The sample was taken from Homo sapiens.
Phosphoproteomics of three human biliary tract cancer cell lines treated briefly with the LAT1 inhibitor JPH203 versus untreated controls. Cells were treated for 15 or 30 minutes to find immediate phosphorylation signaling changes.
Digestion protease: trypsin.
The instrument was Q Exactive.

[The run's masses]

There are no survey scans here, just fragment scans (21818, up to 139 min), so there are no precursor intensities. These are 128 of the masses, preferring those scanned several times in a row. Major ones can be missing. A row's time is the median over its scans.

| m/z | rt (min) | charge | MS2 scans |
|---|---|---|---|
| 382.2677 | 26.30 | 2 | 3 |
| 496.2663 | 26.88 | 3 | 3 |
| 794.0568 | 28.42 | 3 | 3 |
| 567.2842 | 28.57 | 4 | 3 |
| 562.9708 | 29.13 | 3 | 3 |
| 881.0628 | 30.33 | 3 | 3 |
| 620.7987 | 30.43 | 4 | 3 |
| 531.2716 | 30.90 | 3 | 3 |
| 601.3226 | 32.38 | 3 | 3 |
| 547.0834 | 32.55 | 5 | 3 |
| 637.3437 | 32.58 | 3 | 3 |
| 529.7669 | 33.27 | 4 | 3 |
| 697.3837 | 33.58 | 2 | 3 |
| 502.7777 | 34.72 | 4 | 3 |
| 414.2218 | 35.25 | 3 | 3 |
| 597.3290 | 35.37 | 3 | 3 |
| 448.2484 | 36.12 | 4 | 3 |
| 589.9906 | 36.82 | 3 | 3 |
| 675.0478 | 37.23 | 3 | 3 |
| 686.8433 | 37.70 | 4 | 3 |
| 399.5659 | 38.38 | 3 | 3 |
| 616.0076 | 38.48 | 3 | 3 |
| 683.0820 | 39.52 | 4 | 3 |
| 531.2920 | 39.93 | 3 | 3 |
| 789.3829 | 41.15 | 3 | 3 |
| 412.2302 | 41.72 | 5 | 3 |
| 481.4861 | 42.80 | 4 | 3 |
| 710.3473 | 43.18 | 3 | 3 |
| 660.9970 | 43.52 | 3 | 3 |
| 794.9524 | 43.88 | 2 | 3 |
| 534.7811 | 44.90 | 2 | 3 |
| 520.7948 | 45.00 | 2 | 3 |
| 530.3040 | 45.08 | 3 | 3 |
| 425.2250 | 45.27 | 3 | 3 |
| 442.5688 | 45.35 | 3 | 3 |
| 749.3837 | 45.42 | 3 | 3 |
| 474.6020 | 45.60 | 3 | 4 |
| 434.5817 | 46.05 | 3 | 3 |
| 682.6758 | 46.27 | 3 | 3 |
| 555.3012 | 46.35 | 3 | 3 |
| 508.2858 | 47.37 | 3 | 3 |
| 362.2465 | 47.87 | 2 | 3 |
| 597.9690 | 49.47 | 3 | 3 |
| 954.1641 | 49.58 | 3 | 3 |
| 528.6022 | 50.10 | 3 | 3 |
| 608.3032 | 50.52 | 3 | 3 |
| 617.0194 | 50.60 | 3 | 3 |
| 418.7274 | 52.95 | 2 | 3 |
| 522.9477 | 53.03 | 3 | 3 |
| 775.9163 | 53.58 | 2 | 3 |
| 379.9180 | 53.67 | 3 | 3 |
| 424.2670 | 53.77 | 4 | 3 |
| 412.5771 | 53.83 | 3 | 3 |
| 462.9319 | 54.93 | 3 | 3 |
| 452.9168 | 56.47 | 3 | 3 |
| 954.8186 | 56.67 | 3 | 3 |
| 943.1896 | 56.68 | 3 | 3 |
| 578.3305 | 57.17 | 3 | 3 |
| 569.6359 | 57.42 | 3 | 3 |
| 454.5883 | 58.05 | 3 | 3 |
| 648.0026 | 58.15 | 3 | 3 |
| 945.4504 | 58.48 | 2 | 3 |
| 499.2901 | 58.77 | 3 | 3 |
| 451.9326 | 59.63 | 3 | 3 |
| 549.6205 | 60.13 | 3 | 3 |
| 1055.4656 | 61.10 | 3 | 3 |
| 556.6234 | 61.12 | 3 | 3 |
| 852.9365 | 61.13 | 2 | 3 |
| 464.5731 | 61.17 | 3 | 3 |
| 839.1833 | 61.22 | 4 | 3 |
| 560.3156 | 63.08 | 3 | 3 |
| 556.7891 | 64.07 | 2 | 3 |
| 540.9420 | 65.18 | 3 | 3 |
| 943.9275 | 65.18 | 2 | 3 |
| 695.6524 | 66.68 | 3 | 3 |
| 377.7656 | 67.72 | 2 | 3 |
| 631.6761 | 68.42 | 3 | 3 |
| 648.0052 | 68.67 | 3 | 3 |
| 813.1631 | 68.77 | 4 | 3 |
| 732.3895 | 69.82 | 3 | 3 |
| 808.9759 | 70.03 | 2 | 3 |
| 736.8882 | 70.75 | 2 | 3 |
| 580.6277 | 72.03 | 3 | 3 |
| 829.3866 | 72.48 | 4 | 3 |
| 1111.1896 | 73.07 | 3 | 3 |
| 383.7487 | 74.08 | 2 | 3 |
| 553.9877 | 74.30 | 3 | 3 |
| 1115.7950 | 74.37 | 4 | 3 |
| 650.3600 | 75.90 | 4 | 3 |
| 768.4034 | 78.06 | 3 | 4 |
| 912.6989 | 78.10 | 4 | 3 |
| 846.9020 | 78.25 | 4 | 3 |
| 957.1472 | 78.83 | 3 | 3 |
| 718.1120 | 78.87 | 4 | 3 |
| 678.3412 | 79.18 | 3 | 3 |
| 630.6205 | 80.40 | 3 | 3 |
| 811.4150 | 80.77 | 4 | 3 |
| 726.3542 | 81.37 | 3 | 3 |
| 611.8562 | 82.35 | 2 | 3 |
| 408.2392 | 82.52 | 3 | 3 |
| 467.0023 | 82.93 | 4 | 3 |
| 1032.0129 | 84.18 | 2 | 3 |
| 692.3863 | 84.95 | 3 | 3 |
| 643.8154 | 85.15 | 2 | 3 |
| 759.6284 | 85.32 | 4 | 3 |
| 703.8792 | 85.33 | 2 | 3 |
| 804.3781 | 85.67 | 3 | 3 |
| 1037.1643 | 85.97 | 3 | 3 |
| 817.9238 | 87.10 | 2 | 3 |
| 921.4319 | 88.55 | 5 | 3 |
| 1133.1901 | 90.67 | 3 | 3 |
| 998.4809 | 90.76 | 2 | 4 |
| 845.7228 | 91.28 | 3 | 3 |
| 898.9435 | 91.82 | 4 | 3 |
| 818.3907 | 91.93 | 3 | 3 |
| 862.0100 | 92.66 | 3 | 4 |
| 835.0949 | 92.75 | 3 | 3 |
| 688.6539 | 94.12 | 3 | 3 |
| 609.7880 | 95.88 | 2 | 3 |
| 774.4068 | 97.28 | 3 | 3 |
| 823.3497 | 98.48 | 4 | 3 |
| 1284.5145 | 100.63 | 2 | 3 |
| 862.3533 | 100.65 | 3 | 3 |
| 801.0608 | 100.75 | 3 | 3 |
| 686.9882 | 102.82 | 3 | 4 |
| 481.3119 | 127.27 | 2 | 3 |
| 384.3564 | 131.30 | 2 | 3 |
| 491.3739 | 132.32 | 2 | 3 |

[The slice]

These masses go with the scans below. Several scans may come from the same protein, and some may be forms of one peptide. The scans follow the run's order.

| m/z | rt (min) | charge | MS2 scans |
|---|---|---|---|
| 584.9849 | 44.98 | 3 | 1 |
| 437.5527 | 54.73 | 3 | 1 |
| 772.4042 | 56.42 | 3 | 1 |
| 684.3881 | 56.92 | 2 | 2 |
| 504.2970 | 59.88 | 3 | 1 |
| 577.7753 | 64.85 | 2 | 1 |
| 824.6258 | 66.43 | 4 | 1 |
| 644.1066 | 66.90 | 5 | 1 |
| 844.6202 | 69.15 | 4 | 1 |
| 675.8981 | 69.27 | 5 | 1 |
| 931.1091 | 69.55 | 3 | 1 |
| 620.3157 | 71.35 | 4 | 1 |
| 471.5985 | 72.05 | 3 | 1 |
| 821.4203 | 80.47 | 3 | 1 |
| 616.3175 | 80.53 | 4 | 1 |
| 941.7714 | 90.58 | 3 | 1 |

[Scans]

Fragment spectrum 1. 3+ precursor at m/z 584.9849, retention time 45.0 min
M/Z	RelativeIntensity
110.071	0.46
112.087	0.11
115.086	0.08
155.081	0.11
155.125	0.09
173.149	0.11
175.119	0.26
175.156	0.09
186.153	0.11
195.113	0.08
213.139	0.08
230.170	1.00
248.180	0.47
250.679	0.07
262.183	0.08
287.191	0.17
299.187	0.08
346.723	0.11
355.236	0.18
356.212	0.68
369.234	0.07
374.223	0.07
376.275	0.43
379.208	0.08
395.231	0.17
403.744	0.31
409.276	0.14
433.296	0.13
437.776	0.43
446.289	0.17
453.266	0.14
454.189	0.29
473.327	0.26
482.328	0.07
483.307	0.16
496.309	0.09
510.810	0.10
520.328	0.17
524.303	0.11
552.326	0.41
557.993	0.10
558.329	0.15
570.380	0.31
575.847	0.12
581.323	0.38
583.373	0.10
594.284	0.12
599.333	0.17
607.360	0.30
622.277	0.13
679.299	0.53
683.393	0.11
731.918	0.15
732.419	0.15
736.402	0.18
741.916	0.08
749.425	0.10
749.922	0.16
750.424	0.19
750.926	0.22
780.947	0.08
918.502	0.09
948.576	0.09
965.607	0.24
Suggested sequence: (+229.16)-LRTHS(+79.97)IESSGK(+229.16) [confident]
Source protein: Dual specificity mitogen-activated protein kinase kinase 4 (MAP2K4, P45985)
Fragment ions:
376.275: y(1)
433.296: y(2)
520.328: y(3)
607.360: y(4)
736.402: y(5)
369.234: b(4) 2+
918.502: y(7)-H3PO4
482.328: b(2)-NH3
583.373: b(3)-NH3
403.744: b(5)-H3PO4 2+
552.326: precursor-H3PO4 3+
110.071: immonium H
112.087: immonium R-NH3
230.170: tag ion

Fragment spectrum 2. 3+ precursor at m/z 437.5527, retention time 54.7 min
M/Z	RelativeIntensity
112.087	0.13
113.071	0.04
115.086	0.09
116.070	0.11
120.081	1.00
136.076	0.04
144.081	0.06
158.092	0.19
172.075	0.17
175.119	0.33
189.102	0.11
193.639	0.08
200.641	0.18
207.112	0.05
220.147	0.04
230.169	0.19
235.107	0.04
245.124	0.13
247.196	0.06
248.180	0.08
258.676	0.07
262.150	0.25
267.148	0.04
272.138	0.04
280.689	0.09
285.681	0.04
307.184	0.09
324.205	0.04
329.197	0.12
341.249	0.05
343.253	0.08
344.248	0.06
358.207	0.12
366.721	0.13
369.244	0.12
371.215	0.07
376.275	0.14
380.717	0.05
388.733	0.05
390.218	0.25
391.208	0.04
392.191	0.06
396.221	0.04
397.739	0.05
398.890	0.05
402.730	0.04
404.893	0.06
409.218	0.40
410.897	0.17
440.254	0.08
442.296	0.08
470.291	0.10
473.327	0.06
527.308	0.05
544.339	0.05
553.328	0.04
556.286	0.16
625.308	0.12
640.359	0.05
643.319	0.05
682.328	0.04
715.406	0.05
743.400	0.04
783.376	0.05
Suggested sequence: (+229.16)-RTT(+79.97)SFFSR [leaning]; or (+229.16)-RTTS(+79.97)FFSR [doubtful]; or (+229.16)-RT(+79.97)TSFFSR [doubtful]
Too few site-determining ions to place the modification firmly.
Source protein: FERM domain-containing protein 8 (FRMD8, Q9BZ67)
Fragment ions for the first candidate:
175.119: y(1)
262.150: y(2)
409.218: y(3)
556.286: y(4)
643.319: y(5)
193.639: b(1) 2+
158.092: y(1)-NH3
245.124: y(2)-NH3
391.208: y(3)-H2O
392.191: y(3)-NH3
625.308: y(5)-H2O
470.291: b(2)-NH3
285.681: b(3)-H3PO4 2+
329.197: b(4)-H3PO4 2+
402.730: b(5)-H3PO4 2+
404.893: precursor-H3PO4 3+
207.112: internal SF-CO
235.107: internal SF
112.087: immonium R-NH3
120.081: immonium F
230.169: tag ion

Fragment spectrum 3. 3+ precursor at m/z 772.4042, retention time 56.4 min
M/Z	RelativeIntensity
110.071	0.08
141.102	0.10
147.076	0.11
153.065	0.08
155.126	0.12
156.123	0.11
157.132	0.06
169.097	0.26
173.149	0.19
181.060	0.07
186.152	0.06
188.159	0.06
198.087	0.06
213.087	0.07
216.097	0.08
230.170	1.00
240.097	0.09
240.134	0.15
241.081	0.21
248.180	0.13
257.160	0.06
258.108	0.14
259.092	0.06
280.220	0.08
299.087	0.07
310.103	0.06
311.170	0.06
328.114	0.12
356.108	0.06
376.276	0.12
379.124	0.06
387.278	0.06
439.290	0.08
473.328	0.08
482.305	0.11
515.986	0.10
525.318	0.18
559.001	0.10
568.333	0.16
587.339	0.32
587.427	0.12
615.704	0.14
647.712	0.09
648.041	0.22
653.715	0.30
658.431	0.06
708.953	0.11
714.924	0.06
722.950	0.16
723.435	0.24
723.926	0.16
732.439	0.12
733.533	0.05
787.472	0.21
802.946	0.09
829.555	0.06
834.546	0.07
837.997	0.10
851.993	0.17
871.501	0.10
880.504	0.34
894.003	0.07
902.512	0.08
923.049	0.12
Suggested sequence: no confident match

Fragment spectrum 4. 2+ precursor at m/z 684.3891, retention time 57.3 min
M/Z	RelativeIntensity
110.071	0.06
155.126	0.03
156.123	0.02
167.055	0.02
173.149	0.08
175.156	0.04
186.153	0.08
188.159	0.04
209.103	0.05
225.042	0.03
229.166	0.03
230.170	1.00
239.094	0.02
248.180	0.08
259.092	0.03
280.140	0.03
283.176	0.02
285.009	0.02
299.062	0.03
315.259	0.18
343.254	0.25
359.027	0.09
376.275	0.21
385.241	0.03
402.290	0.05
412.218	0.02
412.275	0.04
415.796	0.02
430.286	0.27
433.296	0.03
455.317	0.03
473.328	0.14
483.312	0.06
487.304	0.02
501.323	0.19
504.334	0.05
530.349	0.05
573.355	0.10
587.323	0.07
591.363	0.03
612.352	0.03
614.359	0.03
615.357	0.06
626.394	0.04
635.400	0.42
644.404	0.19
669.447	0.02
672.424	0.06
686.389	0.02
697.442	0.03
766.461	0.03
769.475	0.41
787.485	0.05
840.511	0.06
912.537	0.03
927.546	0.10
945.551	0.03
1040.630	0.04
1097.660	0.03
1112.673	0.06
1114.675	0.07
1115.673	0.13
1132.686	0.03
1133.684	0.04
Suggested sequence: (+229.16)-LSAPVS(+79.97)QK(+229.16) [confident]
Source protein: MyoD family inhibitor domain-containing protein (MDFIC, Q9P1T7)
Fragment ions:
376.275: y(1)
504.334: y(2)
343.254: b(1)
430.286: b(2)
501.323: b(3)
697.442: b(5)
487.304: y(2)-NH3
573.355: y(3)-H3PO4
672.424: y(4)-H3PO4
769.475: y(5)-H3PO4
385.241: y(5)-H3PO4 2+
840.511: y(6)-H3PO4
927.546: y(7)-H3PO4
412.275: b(2)-H2O
483.312: b(3)-H2O
766.461: b(6)-H3PO4
315.259: a(1)
402.290: a(2)
473.328: a(3)
669.447: a(5)
635.400: precursor-H3PO4 2+
230.170: tag ion

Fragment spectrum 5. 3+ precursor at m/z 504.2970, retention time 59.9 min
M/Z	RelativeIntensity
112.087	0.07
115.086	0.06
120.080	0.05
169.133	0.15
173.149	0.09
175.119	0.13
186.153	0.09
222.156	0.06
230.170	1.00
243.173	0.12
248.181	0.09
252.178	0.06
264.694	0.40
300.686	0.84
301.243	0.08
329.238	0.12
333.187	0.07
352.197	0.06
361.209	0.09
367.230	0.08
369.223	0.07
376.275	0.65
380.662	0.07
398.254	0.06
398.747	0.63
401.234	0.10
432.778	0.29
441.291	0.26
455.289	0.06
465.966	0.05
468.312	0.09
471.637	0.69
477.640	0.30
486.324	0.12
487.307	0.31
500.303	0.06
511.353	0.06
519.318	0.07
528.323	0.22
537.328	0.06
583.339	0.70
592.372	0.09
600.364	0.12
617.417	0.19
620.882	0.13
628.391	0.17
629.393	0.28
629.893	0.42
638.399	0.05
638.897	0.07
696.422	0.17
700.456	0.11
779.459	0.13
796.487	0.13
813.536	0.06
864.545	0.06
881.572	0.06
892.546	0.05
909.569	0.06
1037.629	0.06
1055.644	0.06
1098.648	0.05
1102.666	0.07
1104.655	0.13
Suggested sequence: (+229.16)-VRDLT(+79.97)IQK(+229.16) [confident]
Source protein: Aspartate--tRNA ligase, cytoplasmic (DARS1, P14868)
Fragment ions:
376.275: y(1)
617.417: y(3)
329.238: b(1)
243.173: b(2) 2+
600.364: b(3)
300.686: b(3) 2+
486.324: y(2)-H2O
487.307: y(2)-NH3
700.456: y(4)-H3PO4
813.536: y(5)-H3PO4
468.312: b(2)-NH3
583.339: b(3)-NH3
696.422: b(4)-NH3
796.487: b(5)-H3PO4
398.747: b(5)-H3PO4 2+
909.569: b(6)-H3PO4
455.289: b(6)-H3PO4 2+
1037.629: b(7)-H3PO4
519.318: b(7)-H3PO4 2+
301.243: a(1)
471.637: precursor-H3PO4 3+
112.087: immonium R-NH3
230.170: tag ion

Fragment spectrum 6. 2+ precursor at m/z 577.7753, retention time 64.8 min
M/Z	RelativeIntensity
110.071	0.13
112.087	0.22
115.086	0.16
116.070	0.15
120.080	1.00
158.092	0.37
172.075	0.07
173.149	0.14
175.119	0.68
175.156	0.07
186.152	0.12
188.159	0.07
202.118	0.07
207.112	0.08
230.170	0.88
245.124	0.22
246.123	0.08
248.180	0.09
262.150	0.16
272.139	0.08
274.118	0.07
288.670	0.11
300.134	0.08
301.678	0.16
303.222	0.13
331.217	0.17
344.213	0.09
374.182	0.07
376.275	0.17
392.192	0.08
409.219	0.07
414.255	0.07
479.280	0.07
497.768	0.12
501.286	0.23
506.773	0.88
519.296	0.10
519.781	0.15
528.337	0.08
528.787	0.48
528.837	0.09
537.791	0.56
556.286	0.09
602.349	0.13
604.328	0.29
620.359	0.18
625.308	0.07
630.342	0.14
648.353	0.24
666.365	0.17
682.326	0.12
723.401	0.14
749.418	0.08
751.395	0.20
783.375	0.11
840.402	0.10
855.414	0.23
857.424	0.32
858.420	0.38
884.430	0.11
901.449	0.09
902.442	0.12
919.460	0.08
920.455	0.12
Suggested sequence: (+229.16)-TTS(+79.97)FFSR [leaning]; or (+229.16)-TT(+79.97)SFFSR [doubtful]
Too few site-determining ions to place the modification firmly.
Source protein: FERM domain-containing protein 8 (FRMD8, Q9BZ67)
Fragment ions for the first candidate:
175.119: y(1)
262.150: y(2)
409.219: y(3)
556.286: y(4)
331.217: b(1)
158.092: y(1)-NH3
245.124: y(2)-NH3
392.192: y(3)-NH3
625.308: y(5)-H3PO4
414.255: b(2)-H2O
501.286: b(3)-H3PO4
648.353: b(4)-H3PO4
303.222: a(1)
528.787: precursor-H3PO4 2+
112.087: immonium R-NH3
120.080: immonium F
230.170: tag ion

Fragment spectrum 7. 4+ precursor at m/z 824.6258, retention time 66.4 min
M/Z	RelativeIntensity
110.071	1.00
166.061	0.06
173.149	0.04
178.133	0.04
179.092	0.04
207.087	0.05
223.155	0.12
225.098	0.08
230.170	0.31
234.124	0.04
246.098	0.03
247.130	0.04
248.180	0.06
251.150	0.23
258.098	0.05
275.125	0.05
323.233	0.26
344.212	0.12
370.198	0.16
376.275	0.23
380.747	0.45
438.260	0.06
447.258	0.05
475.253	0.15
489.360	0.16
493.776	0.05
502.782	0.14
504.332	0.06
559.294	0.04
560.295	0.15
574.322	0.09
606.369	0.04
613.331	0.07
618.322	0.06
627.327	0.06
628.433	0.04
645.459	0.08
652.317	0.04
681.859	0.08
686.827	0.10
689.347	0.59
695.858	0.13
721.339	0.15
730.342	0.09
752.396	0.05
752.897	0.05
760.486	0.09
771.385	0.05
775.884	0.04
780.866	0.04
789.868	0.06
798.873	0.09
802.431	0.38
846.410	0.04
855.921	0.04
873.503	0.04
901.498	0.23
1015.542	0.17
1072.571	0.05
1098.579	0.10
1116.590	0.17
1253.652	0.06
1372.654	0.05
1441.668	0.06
Suggested sequence: (+229.16)-NMVDLVNTHHLHSS(+79.97)S(+79.97)DDEDDRLK(+229.16) [tentative]; or (+229.16)-NMVDLVNTHHLHS(+79.97)SS(+79.97)DDEDDRLK(+229.16) [doubtful]; or (+229.16)-NMVDLVNTHHLHS(+79.97)S(+79.97)SDDEDDRLK(+229.16) [doubtful]
Too few site-determining ions to place the modification firmly.
Source protein: Serine/threonine-protein phosphatase 6 regulatory subunit 1 (PPP6R1, Q9UPN7)
Fragment ions for the first candidate:
376.275: y(1)
489.360: y(2)
645.459: y(3)
323.233: y(3) 2+
760.486: y(4)
380.747: y(4) 2+
438.260: y(5) 2+
502.782: y(6) 2+
560.295: y(7) 2+
344.212: b(1)
475.253: b(2)
574.322: b(3)
689.347: b(4)
802.431: b(5)
901.498: b(6)
1015.542: b(7)
1116.590: b(8)
1253.652: b(9)
627.327: b(9) 2+
695.858: b(10) 2+
752.396: b(11) 2+
628.433: y(3)-NH3
493.776: y(6)-H2O 2+
652.317: y(9)-H3PO4 2+
1098.579: b(8)-H2O
618.322: b(9)-H2O 2+
447.258: a(2)
873.503: a(6)
207.087: internal HS-H2O
223.155: internal HL-CO
225.098: internal HS
247.130: internal HH-CO
251.150: internal HL
275.125: internal HH
110.071: immonium H
230.170: tag ion
752.897: b(11) 2+ isotope

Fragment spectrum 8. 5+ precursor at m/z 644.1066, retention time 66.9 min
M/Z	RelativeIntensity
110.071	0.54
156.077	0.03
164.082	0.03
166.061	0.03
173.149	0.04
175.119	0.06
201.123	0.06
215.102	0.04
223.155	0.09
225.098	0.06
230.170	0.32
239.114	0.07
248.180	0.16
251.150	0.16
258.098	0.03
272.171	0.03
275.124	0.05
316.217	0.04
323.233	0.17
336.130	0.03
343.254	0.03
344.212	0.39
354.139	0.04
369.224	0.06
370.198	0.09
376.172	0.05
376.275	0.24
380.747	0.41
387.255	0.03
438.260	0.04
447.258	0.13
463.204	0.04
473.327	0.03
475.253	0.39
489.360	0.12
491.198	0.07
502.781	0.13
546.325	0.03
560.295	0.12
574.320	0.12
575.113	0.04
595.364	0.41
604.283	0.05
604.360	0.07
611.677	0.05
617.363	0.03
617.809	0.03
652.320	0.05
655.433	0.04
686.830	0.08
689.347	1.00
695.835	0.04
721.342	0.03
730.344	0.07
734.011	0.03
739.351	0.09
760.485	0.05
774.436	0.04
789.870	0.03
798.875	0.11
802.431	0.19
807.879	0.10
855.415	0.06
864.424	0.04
Suggested sequence: (+229.16)-NMVDLVNTHHLHSSS(+79.97)DDEDDRLK(+229.16) selected as M+1 [leaning]; or (+229.16)-NMVDLVNTHHLHSS(+79.97)SDDEDDRLK(+229.16) selected as M+1 [doubtful]
Too few site-determining ions to place the modification firmly.
Source protein: Serine/threonine-protein phosphatase 6 regulatory subunit 1 (PPP6R1, Q9UPN7)
Fragment ions for the first candidate:
376.275: y(1)
489.360: y(2)
323.233: y(3) 2+
760.485: y(4)
380.747: y(4) 2+
438.260: y(5) 2+
502.781: y(6) 2+
560.295: y(7) 2+
617.809: y(8) 2+
344.212: b(1)
475.253: b(2)
574.320: b(3)
689.347: b(4)
802.431: b(5)
652.320: y(9)-H3PO4 2+
695.835: y(10)-H3PO4 2+
739.351: y(11)-H3PO4 2+
807.879: y(12)-H3PO4 2+
864.424: y(13)-H3PO4 2+
316.217: a(1)
447.258: a(2)
546.325: a(3)
774.436: a(5)
215.102: internal VD
223.155: internal HL-CO
225.098: internal HS
239.114: internal TH
251.150: internal HL
275.124: internal HH
376.172: internal THH
110.071: immonium H
230.170: tag ion

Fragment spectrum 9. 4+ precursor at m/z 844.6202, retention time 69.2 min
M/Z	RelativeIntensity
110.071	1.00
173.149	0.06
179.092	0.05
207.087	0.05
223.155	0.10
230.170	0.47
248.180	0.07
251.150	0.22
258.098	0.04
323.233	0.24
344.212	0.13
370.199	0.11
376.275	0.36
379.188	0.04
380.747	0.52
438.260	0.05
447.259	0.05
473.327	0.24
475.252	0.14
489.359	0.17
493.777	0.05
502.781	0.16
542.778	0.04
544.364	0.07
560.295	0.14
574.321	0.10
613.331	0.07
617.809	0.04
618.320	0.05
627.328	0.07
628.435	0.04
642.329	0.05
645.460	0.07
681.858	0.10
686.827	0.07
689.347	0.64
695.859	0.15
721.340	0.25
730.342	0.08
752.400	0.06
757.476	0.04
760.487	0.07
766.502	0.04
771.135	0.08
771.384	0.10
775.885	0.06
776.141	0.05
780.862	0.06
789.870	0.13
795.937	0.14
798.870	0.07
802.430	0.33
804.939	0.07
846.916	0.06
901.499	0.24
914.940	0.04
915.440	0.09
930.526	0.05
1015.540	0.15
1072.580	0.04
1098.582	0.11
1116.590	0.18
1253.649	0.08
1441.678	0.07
Suggested sequence: (+229.16)-NMVDLVNTHHLHS(+79.97)S(+79.97)S(+79.97)DDEDDRLK(+229.16) [fairly confident]
Source protein: Serine/threonine-protein phosphatase 6 regulatory subunit 1 (PPP6R1, Q9UPN7)
Fragment ions:
376.275: y(1)
489.359: y(2)
645.460: y(3)
323.233: y(3) 2+
760.487: y(4)
380.747: y(4) 2+
438.260: y(5) 2+
502.781: y(6) 2+
560.295: y(7) 2+
617.809: y(8) 2+
344.212: b(1)
475.252: b(2)
574.321: b(3)
689.347: b(4)
802.430: b(5)
901.499: b(6)
1015.540: b(7)
1116.590: b(8)
1253.649: b(9)
627.328: b(9) 2+
695.859: b(10) 2+
752.400: b(11) 2+
628.435: y(3)-NH3
493.777: y(6)-H2O 2+
1098.582: b(8)-H2O
618.320: b(9)-H2O 2+
447.259: a(2)
223.155: internal HL-CO
251.150: internal HL
110.071: immonium H
230.170: tag ion

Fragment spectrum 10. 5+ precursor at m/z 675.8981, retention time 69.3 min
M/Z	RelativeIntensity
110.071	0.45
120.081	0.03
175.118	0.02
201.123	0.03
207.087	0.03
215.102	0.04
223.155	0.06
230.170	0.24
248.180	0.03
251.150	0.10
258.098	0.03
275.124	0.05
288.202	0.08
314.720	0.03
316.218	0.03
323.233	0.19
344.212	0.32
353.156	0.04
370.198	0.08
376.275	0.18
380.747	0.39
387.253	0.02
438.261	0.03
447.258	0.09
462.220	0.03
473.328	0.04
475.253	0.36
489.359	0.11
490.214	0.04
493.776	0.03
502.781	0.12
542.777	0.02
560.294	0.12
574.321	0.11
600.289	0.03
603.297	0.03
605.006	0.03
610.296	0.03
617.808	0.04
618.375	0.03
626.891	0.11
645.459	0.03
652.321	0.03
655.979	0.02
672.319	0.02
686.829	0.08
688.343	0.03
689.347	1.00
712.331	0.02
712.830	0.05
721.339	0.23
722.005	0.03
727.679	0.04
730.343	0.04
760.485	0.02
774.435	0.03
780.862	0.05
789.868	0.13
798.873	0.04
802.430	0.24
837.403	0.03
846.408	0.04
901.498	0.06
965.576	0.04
Suggested sequence: (+229.16)-NMVDLVNTHHLHS(+79.97)S(+79.97)S(+79.97)DDEDDRLK(+229.16) [tentative]; or (+229.16)-NMVDLVNT(+79.97)HHLHSS(+79.97)S(+79.97)DDEDDRLK(+229.16) [doubtful]; or (+229.16)-NMVDLVNT(+79.97)HHLHS(+79.97)SS(+79.97)DDEDDRLK(+229.16) [doubtful]; or (+229.16)-NMVDLVNT(+79.97)HHLHS(+79.97)S(+79.97)SDDEDDRLK(+229.16) [doubtful]
Too few site-determining ions to place the modification firmly.
Source protein: Serine/threonine-protein phosphatase 6 regulatory subunit 1 (PPP6R1, Q9UPN7)
Fragment ions for the first candidate:
376.275: y(1)
489.359: y(2)
645.459: y(3)
323.233: y(3) 2+
760.485: y(4)
380.747: y(4) 2+
438.261: y(5) 2+
502.781: y(6) 2+
560.294: y(7) 2+
617.808: y(8) 2+
344.212: b(1)
475.253: b(2)
574.321: b(3)
689.347: b(4)
802.430: b(5)
901.498: b(6)
314.720: y(3)-NH3 2+
493.776: y(6)-H2O 2+
652.321: y(9)-H3PO4 2+
672.319: b(4)-NH3
316.218: a(1)
447.258: a(2)
774.435: a(5)
215.102: internal VD
223.155: internal HL-CO
251.150: internal HL
275.124: internal HH
353.156: internal NTH
490.214: internal NTHH
110.071: immonium H
230.170: tag ion

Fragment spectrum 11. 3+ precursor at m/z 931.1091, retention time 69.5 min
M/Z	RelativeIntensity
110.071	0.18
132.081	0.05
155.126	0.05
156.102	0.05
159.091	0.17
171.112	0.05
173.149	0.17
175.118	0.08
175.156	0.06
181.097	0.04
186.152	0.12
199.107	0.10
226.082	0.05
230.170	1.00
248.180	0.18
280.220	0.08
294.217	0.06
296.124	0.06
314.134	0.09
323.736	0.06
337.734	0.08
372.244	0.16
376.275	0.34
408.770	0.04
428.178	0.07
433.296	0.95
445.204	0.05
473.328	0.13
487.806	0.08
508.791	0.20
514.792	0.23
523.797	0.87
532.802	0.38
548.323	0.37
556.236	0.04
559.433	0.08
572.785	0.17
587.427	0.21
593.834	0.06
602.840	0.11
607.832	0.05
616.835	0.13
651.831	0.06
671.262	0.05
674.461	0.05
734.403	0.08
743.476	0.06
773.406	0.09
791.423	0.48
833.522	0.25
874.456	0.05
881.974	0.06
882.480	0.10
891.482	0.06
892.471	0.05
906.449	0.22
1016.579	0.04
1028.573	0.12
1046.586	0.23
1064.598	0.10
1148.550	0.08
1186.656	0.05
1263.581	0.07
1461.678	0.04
Suggested sequence: (+229.16)-K(+229.16)SS(+79.97)TSDWPTDNQDGWDGK(+229.16) [fairly confident]
Source protein: Histone acetyltransferase KAT6A (KAT6A, Q92794)
Fragment ions:
376.275: y(1)
433.296: y(2)
548.323: y(3)
734.403: y(4)
791.423: y(5)
906.449: y(6)
1148.550: y(8)
1263.581: y(9)
1461.678: y(11)
587.427: b(1)
294.217: b(1) 2+
674.461: b(2)
337.734: b(2) 2+
572.785: b(6) 2+
773.406: y(5)-H2O
743.476: b(3)-H3PO4
372.244: b(3)-H3PO4 2+
1046.586: b(6)-H3PO4
523.797: b(6)-H3PO4 2+
616.835: b(7)-H3PO4 2+
559.433: a(1)
171.112: internal PT-CO
181.097: internal PT-H2O
199.107: internal PT
296.124: internal PTD-H2O
314.134: internal PTD
428.178: internal PTDN
556.236: internal PTDNQ
671.262: internal PTDNQD
159.091: immonium W
230.170: tag ion

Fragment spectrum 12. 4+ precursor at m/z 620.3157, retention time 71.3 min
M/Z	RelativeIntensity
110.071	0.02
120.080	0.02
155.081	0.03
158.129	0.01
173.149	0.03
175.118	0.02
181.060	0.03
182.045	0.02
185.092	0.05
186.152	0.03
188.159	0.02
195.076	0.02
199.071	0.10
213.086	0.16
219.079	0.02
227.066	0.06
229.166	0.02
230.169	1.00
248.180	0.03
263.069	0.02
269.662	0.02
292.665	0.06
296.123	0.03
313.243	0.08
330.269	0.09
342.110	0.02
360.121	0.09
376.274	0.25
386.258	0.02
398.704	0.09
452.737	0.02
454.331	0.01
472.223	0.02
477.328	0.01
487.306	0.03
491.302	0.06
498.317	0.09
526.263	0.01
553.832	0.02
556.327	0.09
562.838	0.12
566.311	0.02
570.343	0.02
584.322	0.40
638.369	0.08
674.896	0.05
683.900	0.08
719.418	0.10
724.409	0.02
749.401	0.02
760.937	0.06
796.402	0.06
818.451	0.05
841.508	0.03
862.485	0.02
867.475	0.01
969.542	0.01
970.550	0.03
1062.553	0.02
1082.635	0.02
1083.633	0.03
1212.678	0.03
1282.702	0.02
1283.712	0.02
Suggested sequence: (+42.01)-S(+79.97)DK(+229.16)PDM(+15.99)AEIEK(+229.16)FDK(+229.16) [confident]
Source protein: Thymosin beta-4 (TMSB4X, P62328)
Fragment ions:
376.274: y(1)
491.302: y(2)
638.369: y(3)
498.317: y(4) 2+
562.838: y(5) 2+
683.900: y(7) 2+
719.418: y(8) 2+
553.832: y(5)-H2O 2+
674.896: y(7)-H2O 2+
227.066: b(2)-H3PO4
584.322: b(3)-H3PO4
292.665: b(3)-H3PO4 2+
796.402: b(5)-H3PO4
398.704: b(5)-H3PO4 2+
472.223: b(6)-H3PO4 2+
360.121: internal PDM(+15.99)
570.343: internal DK(+229.16)P
749.401: internal EK(+229.16)FD
120.080: immonium F
230.169: tag ion

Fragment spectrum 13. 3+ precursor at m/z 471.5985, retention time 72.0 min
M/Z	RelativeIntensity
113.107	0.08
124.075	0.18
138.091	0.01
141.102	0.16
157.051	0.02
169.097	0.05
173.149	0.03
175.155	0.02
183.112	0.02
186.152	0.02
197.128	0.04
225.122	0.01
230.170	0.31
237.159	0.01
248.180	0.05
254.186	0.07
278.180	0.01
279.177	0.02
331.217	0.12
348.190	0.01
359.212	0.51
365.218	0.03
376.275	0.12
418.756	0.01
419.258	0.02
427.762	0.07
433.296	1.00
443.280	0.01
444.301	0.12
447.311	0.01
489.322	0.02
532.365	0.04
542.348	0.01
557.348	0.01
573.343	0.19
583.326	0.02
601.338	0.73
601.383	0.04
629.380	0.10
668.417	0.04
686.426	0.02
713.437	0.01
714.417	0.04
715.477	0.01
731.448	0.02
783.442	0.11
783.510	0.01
Suggested sequence: (+229.16)-ELEIS(+79.97)VGK(+229.16) [confident]
Source protein: Histone acetyltransferase KAT6A (KAT6A, Q92794)
Fragment ions:
376.275: y(1)
433.296: y(2)
532.365: y(3)
359.212: b(1)
601.338: b(3)
714.417: b(4)
601.383: y(4)-H3PO4
583.326: b(3)-H2O
783.442: b(5)-H3PO4
331.217: a(1)
444.301: a(2)
573.343: a(3)
686.426: a(4)
230.170: tag ion

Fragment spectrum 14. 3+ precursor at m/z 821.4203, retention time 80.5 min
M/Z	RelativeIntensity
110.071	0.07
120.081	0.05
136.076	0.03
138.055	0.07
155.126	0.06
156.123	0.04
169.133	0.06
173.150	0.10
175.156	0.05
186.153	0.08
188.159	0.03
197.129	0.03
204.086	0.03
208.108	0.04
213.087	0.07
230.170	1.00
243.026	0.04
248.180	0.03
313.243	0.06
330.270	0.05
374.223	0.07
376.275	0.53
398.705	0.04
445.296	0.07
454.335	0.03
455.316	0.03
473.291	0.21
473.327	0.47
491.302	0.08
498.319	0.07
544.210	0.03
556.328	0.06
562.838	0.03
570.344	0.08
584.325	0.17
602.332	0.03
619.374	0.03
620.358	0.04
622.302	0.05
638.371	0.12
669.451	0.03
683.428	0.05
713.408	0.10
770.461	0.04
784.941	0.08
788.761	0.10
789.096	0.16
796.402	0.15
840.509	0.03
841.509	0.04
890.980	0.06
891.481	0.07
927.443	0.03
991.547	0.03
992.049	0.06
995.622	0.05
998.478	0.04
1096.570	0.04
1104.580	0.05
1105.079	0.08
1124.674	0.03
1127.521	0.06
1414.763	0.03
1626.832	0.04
Against scan 12, the neutral mass is about 15.99 Da lighter. Recurring here: that scan's y(1), y(2), y(3), y(4) 2+ and y(5) 2+.
Suggested sequence: (+42.01)-S(+79.97)DK(+229.16)PDMAEIEK(+229.16)FDK(+229.16) [confident]
Source protein: Thymosin beta-4 (TMSB4X, P62328)
Fragment ions:
376.275: y(1)
491.302: y(2)
638.371: y(3)
995.622: y(4)
498.319: y(4) 2+
1124.674: y(5)
562.838: y(5) 2+
784.941: y(9) 2+
890.980: y(11) 2+
713.408: y(12) 3+
473.291: y(2)-H2O
620.358: y(3)-H2O
584.325: b(3)-H3PO4
796.402: b(5)-H3PO4
398.705: b(5)-H3PO4 2+
927.443: b(6)-H3PO4
998.478: b(7)-H3PO4
1127.521: b(8)-H3PO4
788.761: precursor-H3PO4 3+
544.210: internal PDMAE
570.344: internal DK(+229.16)P
120.081: immonium F
230.170: tag ion
789.096: precursor-H3PO4 3+ isotope
891.481: y(11) 2+ isotope

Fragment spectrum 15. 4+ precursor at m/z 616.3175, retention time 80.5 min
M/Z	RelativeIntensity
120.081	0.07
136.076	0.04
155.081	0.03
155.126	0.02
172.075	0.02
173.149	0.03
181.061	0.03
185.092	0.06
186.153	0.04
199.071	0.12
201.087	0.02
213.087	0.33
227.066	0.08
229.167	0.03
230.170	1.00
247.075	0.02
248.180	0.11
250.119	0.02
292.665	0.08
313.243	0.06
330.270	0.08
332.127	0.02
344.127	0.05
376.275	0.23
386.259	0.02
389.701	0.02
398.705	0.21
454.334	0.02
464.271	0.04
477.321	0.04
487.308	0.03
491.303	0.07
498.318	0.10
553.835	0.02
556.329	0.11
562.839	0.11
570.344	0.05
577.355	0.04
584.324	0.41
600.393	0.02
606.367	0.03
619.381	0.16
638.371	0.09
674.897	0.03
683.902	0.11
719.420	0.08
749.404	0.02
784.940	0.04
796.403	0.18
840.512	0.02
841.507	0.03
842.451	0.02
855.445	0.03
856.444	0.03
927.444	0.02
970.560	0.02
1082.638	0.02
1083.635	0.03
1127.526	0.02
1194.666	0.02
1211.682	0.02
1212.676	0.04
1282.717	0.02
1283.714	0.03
The same neutral mass as scan 14, at another charge and at about the same time. Recurring here: that scan's y(1), y(2), y(3), y(4) 2+, y(5) 2+ and y(9) 2+.
Suggested sequence: (+42.01)-S(+79.97)DK(+229.16)PDMAEIEK(+229.16)FDK(+229.16) [confident]
Source protein: Thymosin beta-4 (TMSB4X, P62328)
Fragment ions:
376.275: y(1)
491.303: y(2)
638.371: y(3)
498.318: y(4) 2+
562.839: y(5) 2+
619.381: y(6) 2+
683.902: y(7) 2+
719.420: y(8) 2+
784.940: y(9) 2+
842.451: y(10) 2+
553.835: y(5)-H2O 2+
674.897: y(7)-H2O 2+
227.066: b(2)-H3PO4
584.324: b(3)-H3PO4
292.665: b(3)-H3PO4 2+
796.403: b(5)-H3PO4
398.705: b(5)-H3PO4 2+
927.444: b(6)-H3PO4
1127.526: b(8)-H3PO4
185.092: internal PD-CO
201.087: internal AE
213.087: internal PD
247.075: internal DM
332.127: internal MAE
344.127: internal PDM
487.308: internal EK(+229.16)
570.344: internal DK(+229.16)P
600.393: internal IEK(+229.16)
749.404: internal EK(+229.16)FD
120.081: immonium F
230.170: tag ion

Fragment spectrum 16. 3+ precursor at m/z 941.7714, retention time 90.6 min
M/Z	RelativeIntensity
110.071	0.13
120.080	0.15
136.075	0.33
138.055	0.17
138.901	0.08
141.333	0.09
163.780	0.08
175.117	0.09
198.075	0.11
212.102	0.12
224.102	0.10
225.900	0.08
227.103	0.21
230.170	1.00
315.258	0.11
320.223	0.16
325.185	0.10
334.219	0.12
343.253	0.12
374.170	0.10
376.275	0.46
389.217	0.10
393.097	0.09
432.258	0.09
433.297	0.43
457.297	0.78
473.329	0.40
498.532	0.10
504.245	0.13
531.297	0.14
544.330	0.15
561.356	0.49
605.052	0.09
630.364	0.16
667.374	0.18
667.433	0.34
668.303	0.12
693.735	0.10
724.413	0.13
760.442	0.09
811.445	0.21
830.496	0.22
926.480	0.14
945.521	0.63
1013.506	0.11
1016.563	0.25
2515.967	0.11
Suggested sequence: (+229.16)-INPIYDALS(+79.97)YSS(+79.97)PSDSYQGK(+229.16) [tentative]; or (+229.16)-INPIYDALSYS(+79.97)S(+79.97)PSDSYQGK(+229.16) [doubtful]; or (+229.16)-INPIYDALS(+79.97)YS(+79.97)SPSDSYQGK(+229.16) [doubtful]; or (+229.16)-INPIYDALSY(+79.97)SS(+79.97)PSDSYQGK(+229.16) [doubtful]
Too few site-determining ions to place the modification firmly.
Source protein: Nectin-2 (NECTIN2, Q92692)
Fragment ions for the first candidate:
376.275: y(1)
433.297: y(2)
561.356: y(3)
724.413: y(4)
811.445: y(5)
926.480: y(6)
1013.506: y(7)
343.253: b(1)
457.297: b(2)
667.433: b(4)
830.496: b(5)
945.521: b(6)
1016.563: b(7)
544.330: y(3)-NH3
315.258: a(1)
212.102: internal NP
325.185: internal NPI
136.075: immonium Y
230.170: tag ion

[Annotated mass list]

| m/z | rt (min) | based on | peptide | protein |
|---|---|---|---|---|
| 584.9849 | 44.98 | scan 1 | (+229.16)-LRTHS(+79.97)IESSGK(+229.16) | MAP2K4 |
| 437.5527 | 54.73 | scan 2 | (+229.16)-RTT(+79.97)SFFSR (site uncertain) | FRMD8 |
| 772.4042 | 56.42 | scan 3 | unknown | - |
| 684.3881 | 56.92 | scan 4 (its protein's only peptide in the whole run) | (+229.16)-LSAPVS(+79.97)QK(+229.16) | MDFIC (rests on one peptide) |
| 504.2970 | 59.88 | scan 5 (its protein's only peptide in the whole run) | (+229.16)-VRDLT(+79.97)IQK(+229.16) | DARS1 (rests on one peptide) |
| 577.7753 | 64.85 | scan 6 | (+229.16)-TTS(+79.97)FFSR (site uncertain) | FRMD8 |
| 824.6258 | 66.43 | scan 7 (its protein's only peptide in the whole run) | (+229.16)-NMVDLVNTHHLHSS(+79.97)S(+79.97)DDEDDRLK(+229.16) (site uncertain) | PPP6R1 (rests on one peptide) |
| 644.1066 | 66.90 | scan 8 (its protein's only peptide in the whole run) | (+229.16)-NMVDLVNTHHLHSSS(+79.97)DDEDDRLK(+229.16) selected as M+1 (site uncertain) | PPP6R1 (rests on one peptide) |
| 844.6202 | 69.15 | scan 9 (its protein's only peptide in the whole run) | (+229.16)-NMVDLVNTHHLHS(+79.97)S(+79.97)S(+79.97)DDEDDRLK(+229.16) | PPP6R1 (rests on one peptide) |
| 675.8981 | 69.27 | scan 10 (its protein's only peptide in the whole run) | (+229.16)-NMVDLVNTHHLHS(+79.97)S(+79.97)S(+79.97)DDEDDRLK(+229.16) (site uncertain) | PPP6R1 (rests on one peptide) |
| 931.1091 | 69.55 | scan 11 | (+229.16)-K(+229.16)SS(+79.97)TSDWPTDNQDGWDGK(+229.16) | KAT6A |
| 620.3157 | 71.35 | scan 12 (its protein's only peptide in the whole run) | (+42.01)-S(+79.97)DK(+229.16)PDM(+15.99)AEIEK(+229.16)FDK(+229.16) | TMSB4X (rests on one peptide) |
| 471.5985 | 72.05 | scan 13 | (+229.16)-ELEIS(+79.97)VGK(+229.16) | KAT6A |
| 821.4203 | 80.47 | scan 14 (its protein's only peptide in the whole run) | (+42.01)-S(+79.97)DK(+229.16)PDMAEIEK(+229.16)FDK(+229.16) | TMSB4X (rests on one peptide) |
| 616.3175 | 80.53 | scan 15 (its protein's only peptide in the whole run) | (+42.01)-S(+79.97)DK(+229.16)PDMAEIEK(+229.16)FDK(+229.16) | TMSB4X (rests on one peptide) |
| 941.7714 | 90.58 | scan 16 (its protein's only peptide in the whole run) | (+229.16)-INPIYDALS(+79.97)YSS(+79.97)PSDSYQGK(+229.16) (site uncertain) | NECTIN2 (rests on one peptide) |

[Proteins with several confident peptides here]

- Scans 2 and 6: 2 peptides of FERM domain-containing protein 8 (FRMD8, Q9BZ67). These scans cover residues 436-443 of its 464 residues.
- Scans 11 and 13: 2 peptides of Histone acetyltransferase KAT6A (KAT6A, Q92794). These scans cover residues 446-463 and 808-815 of its 2004 residues.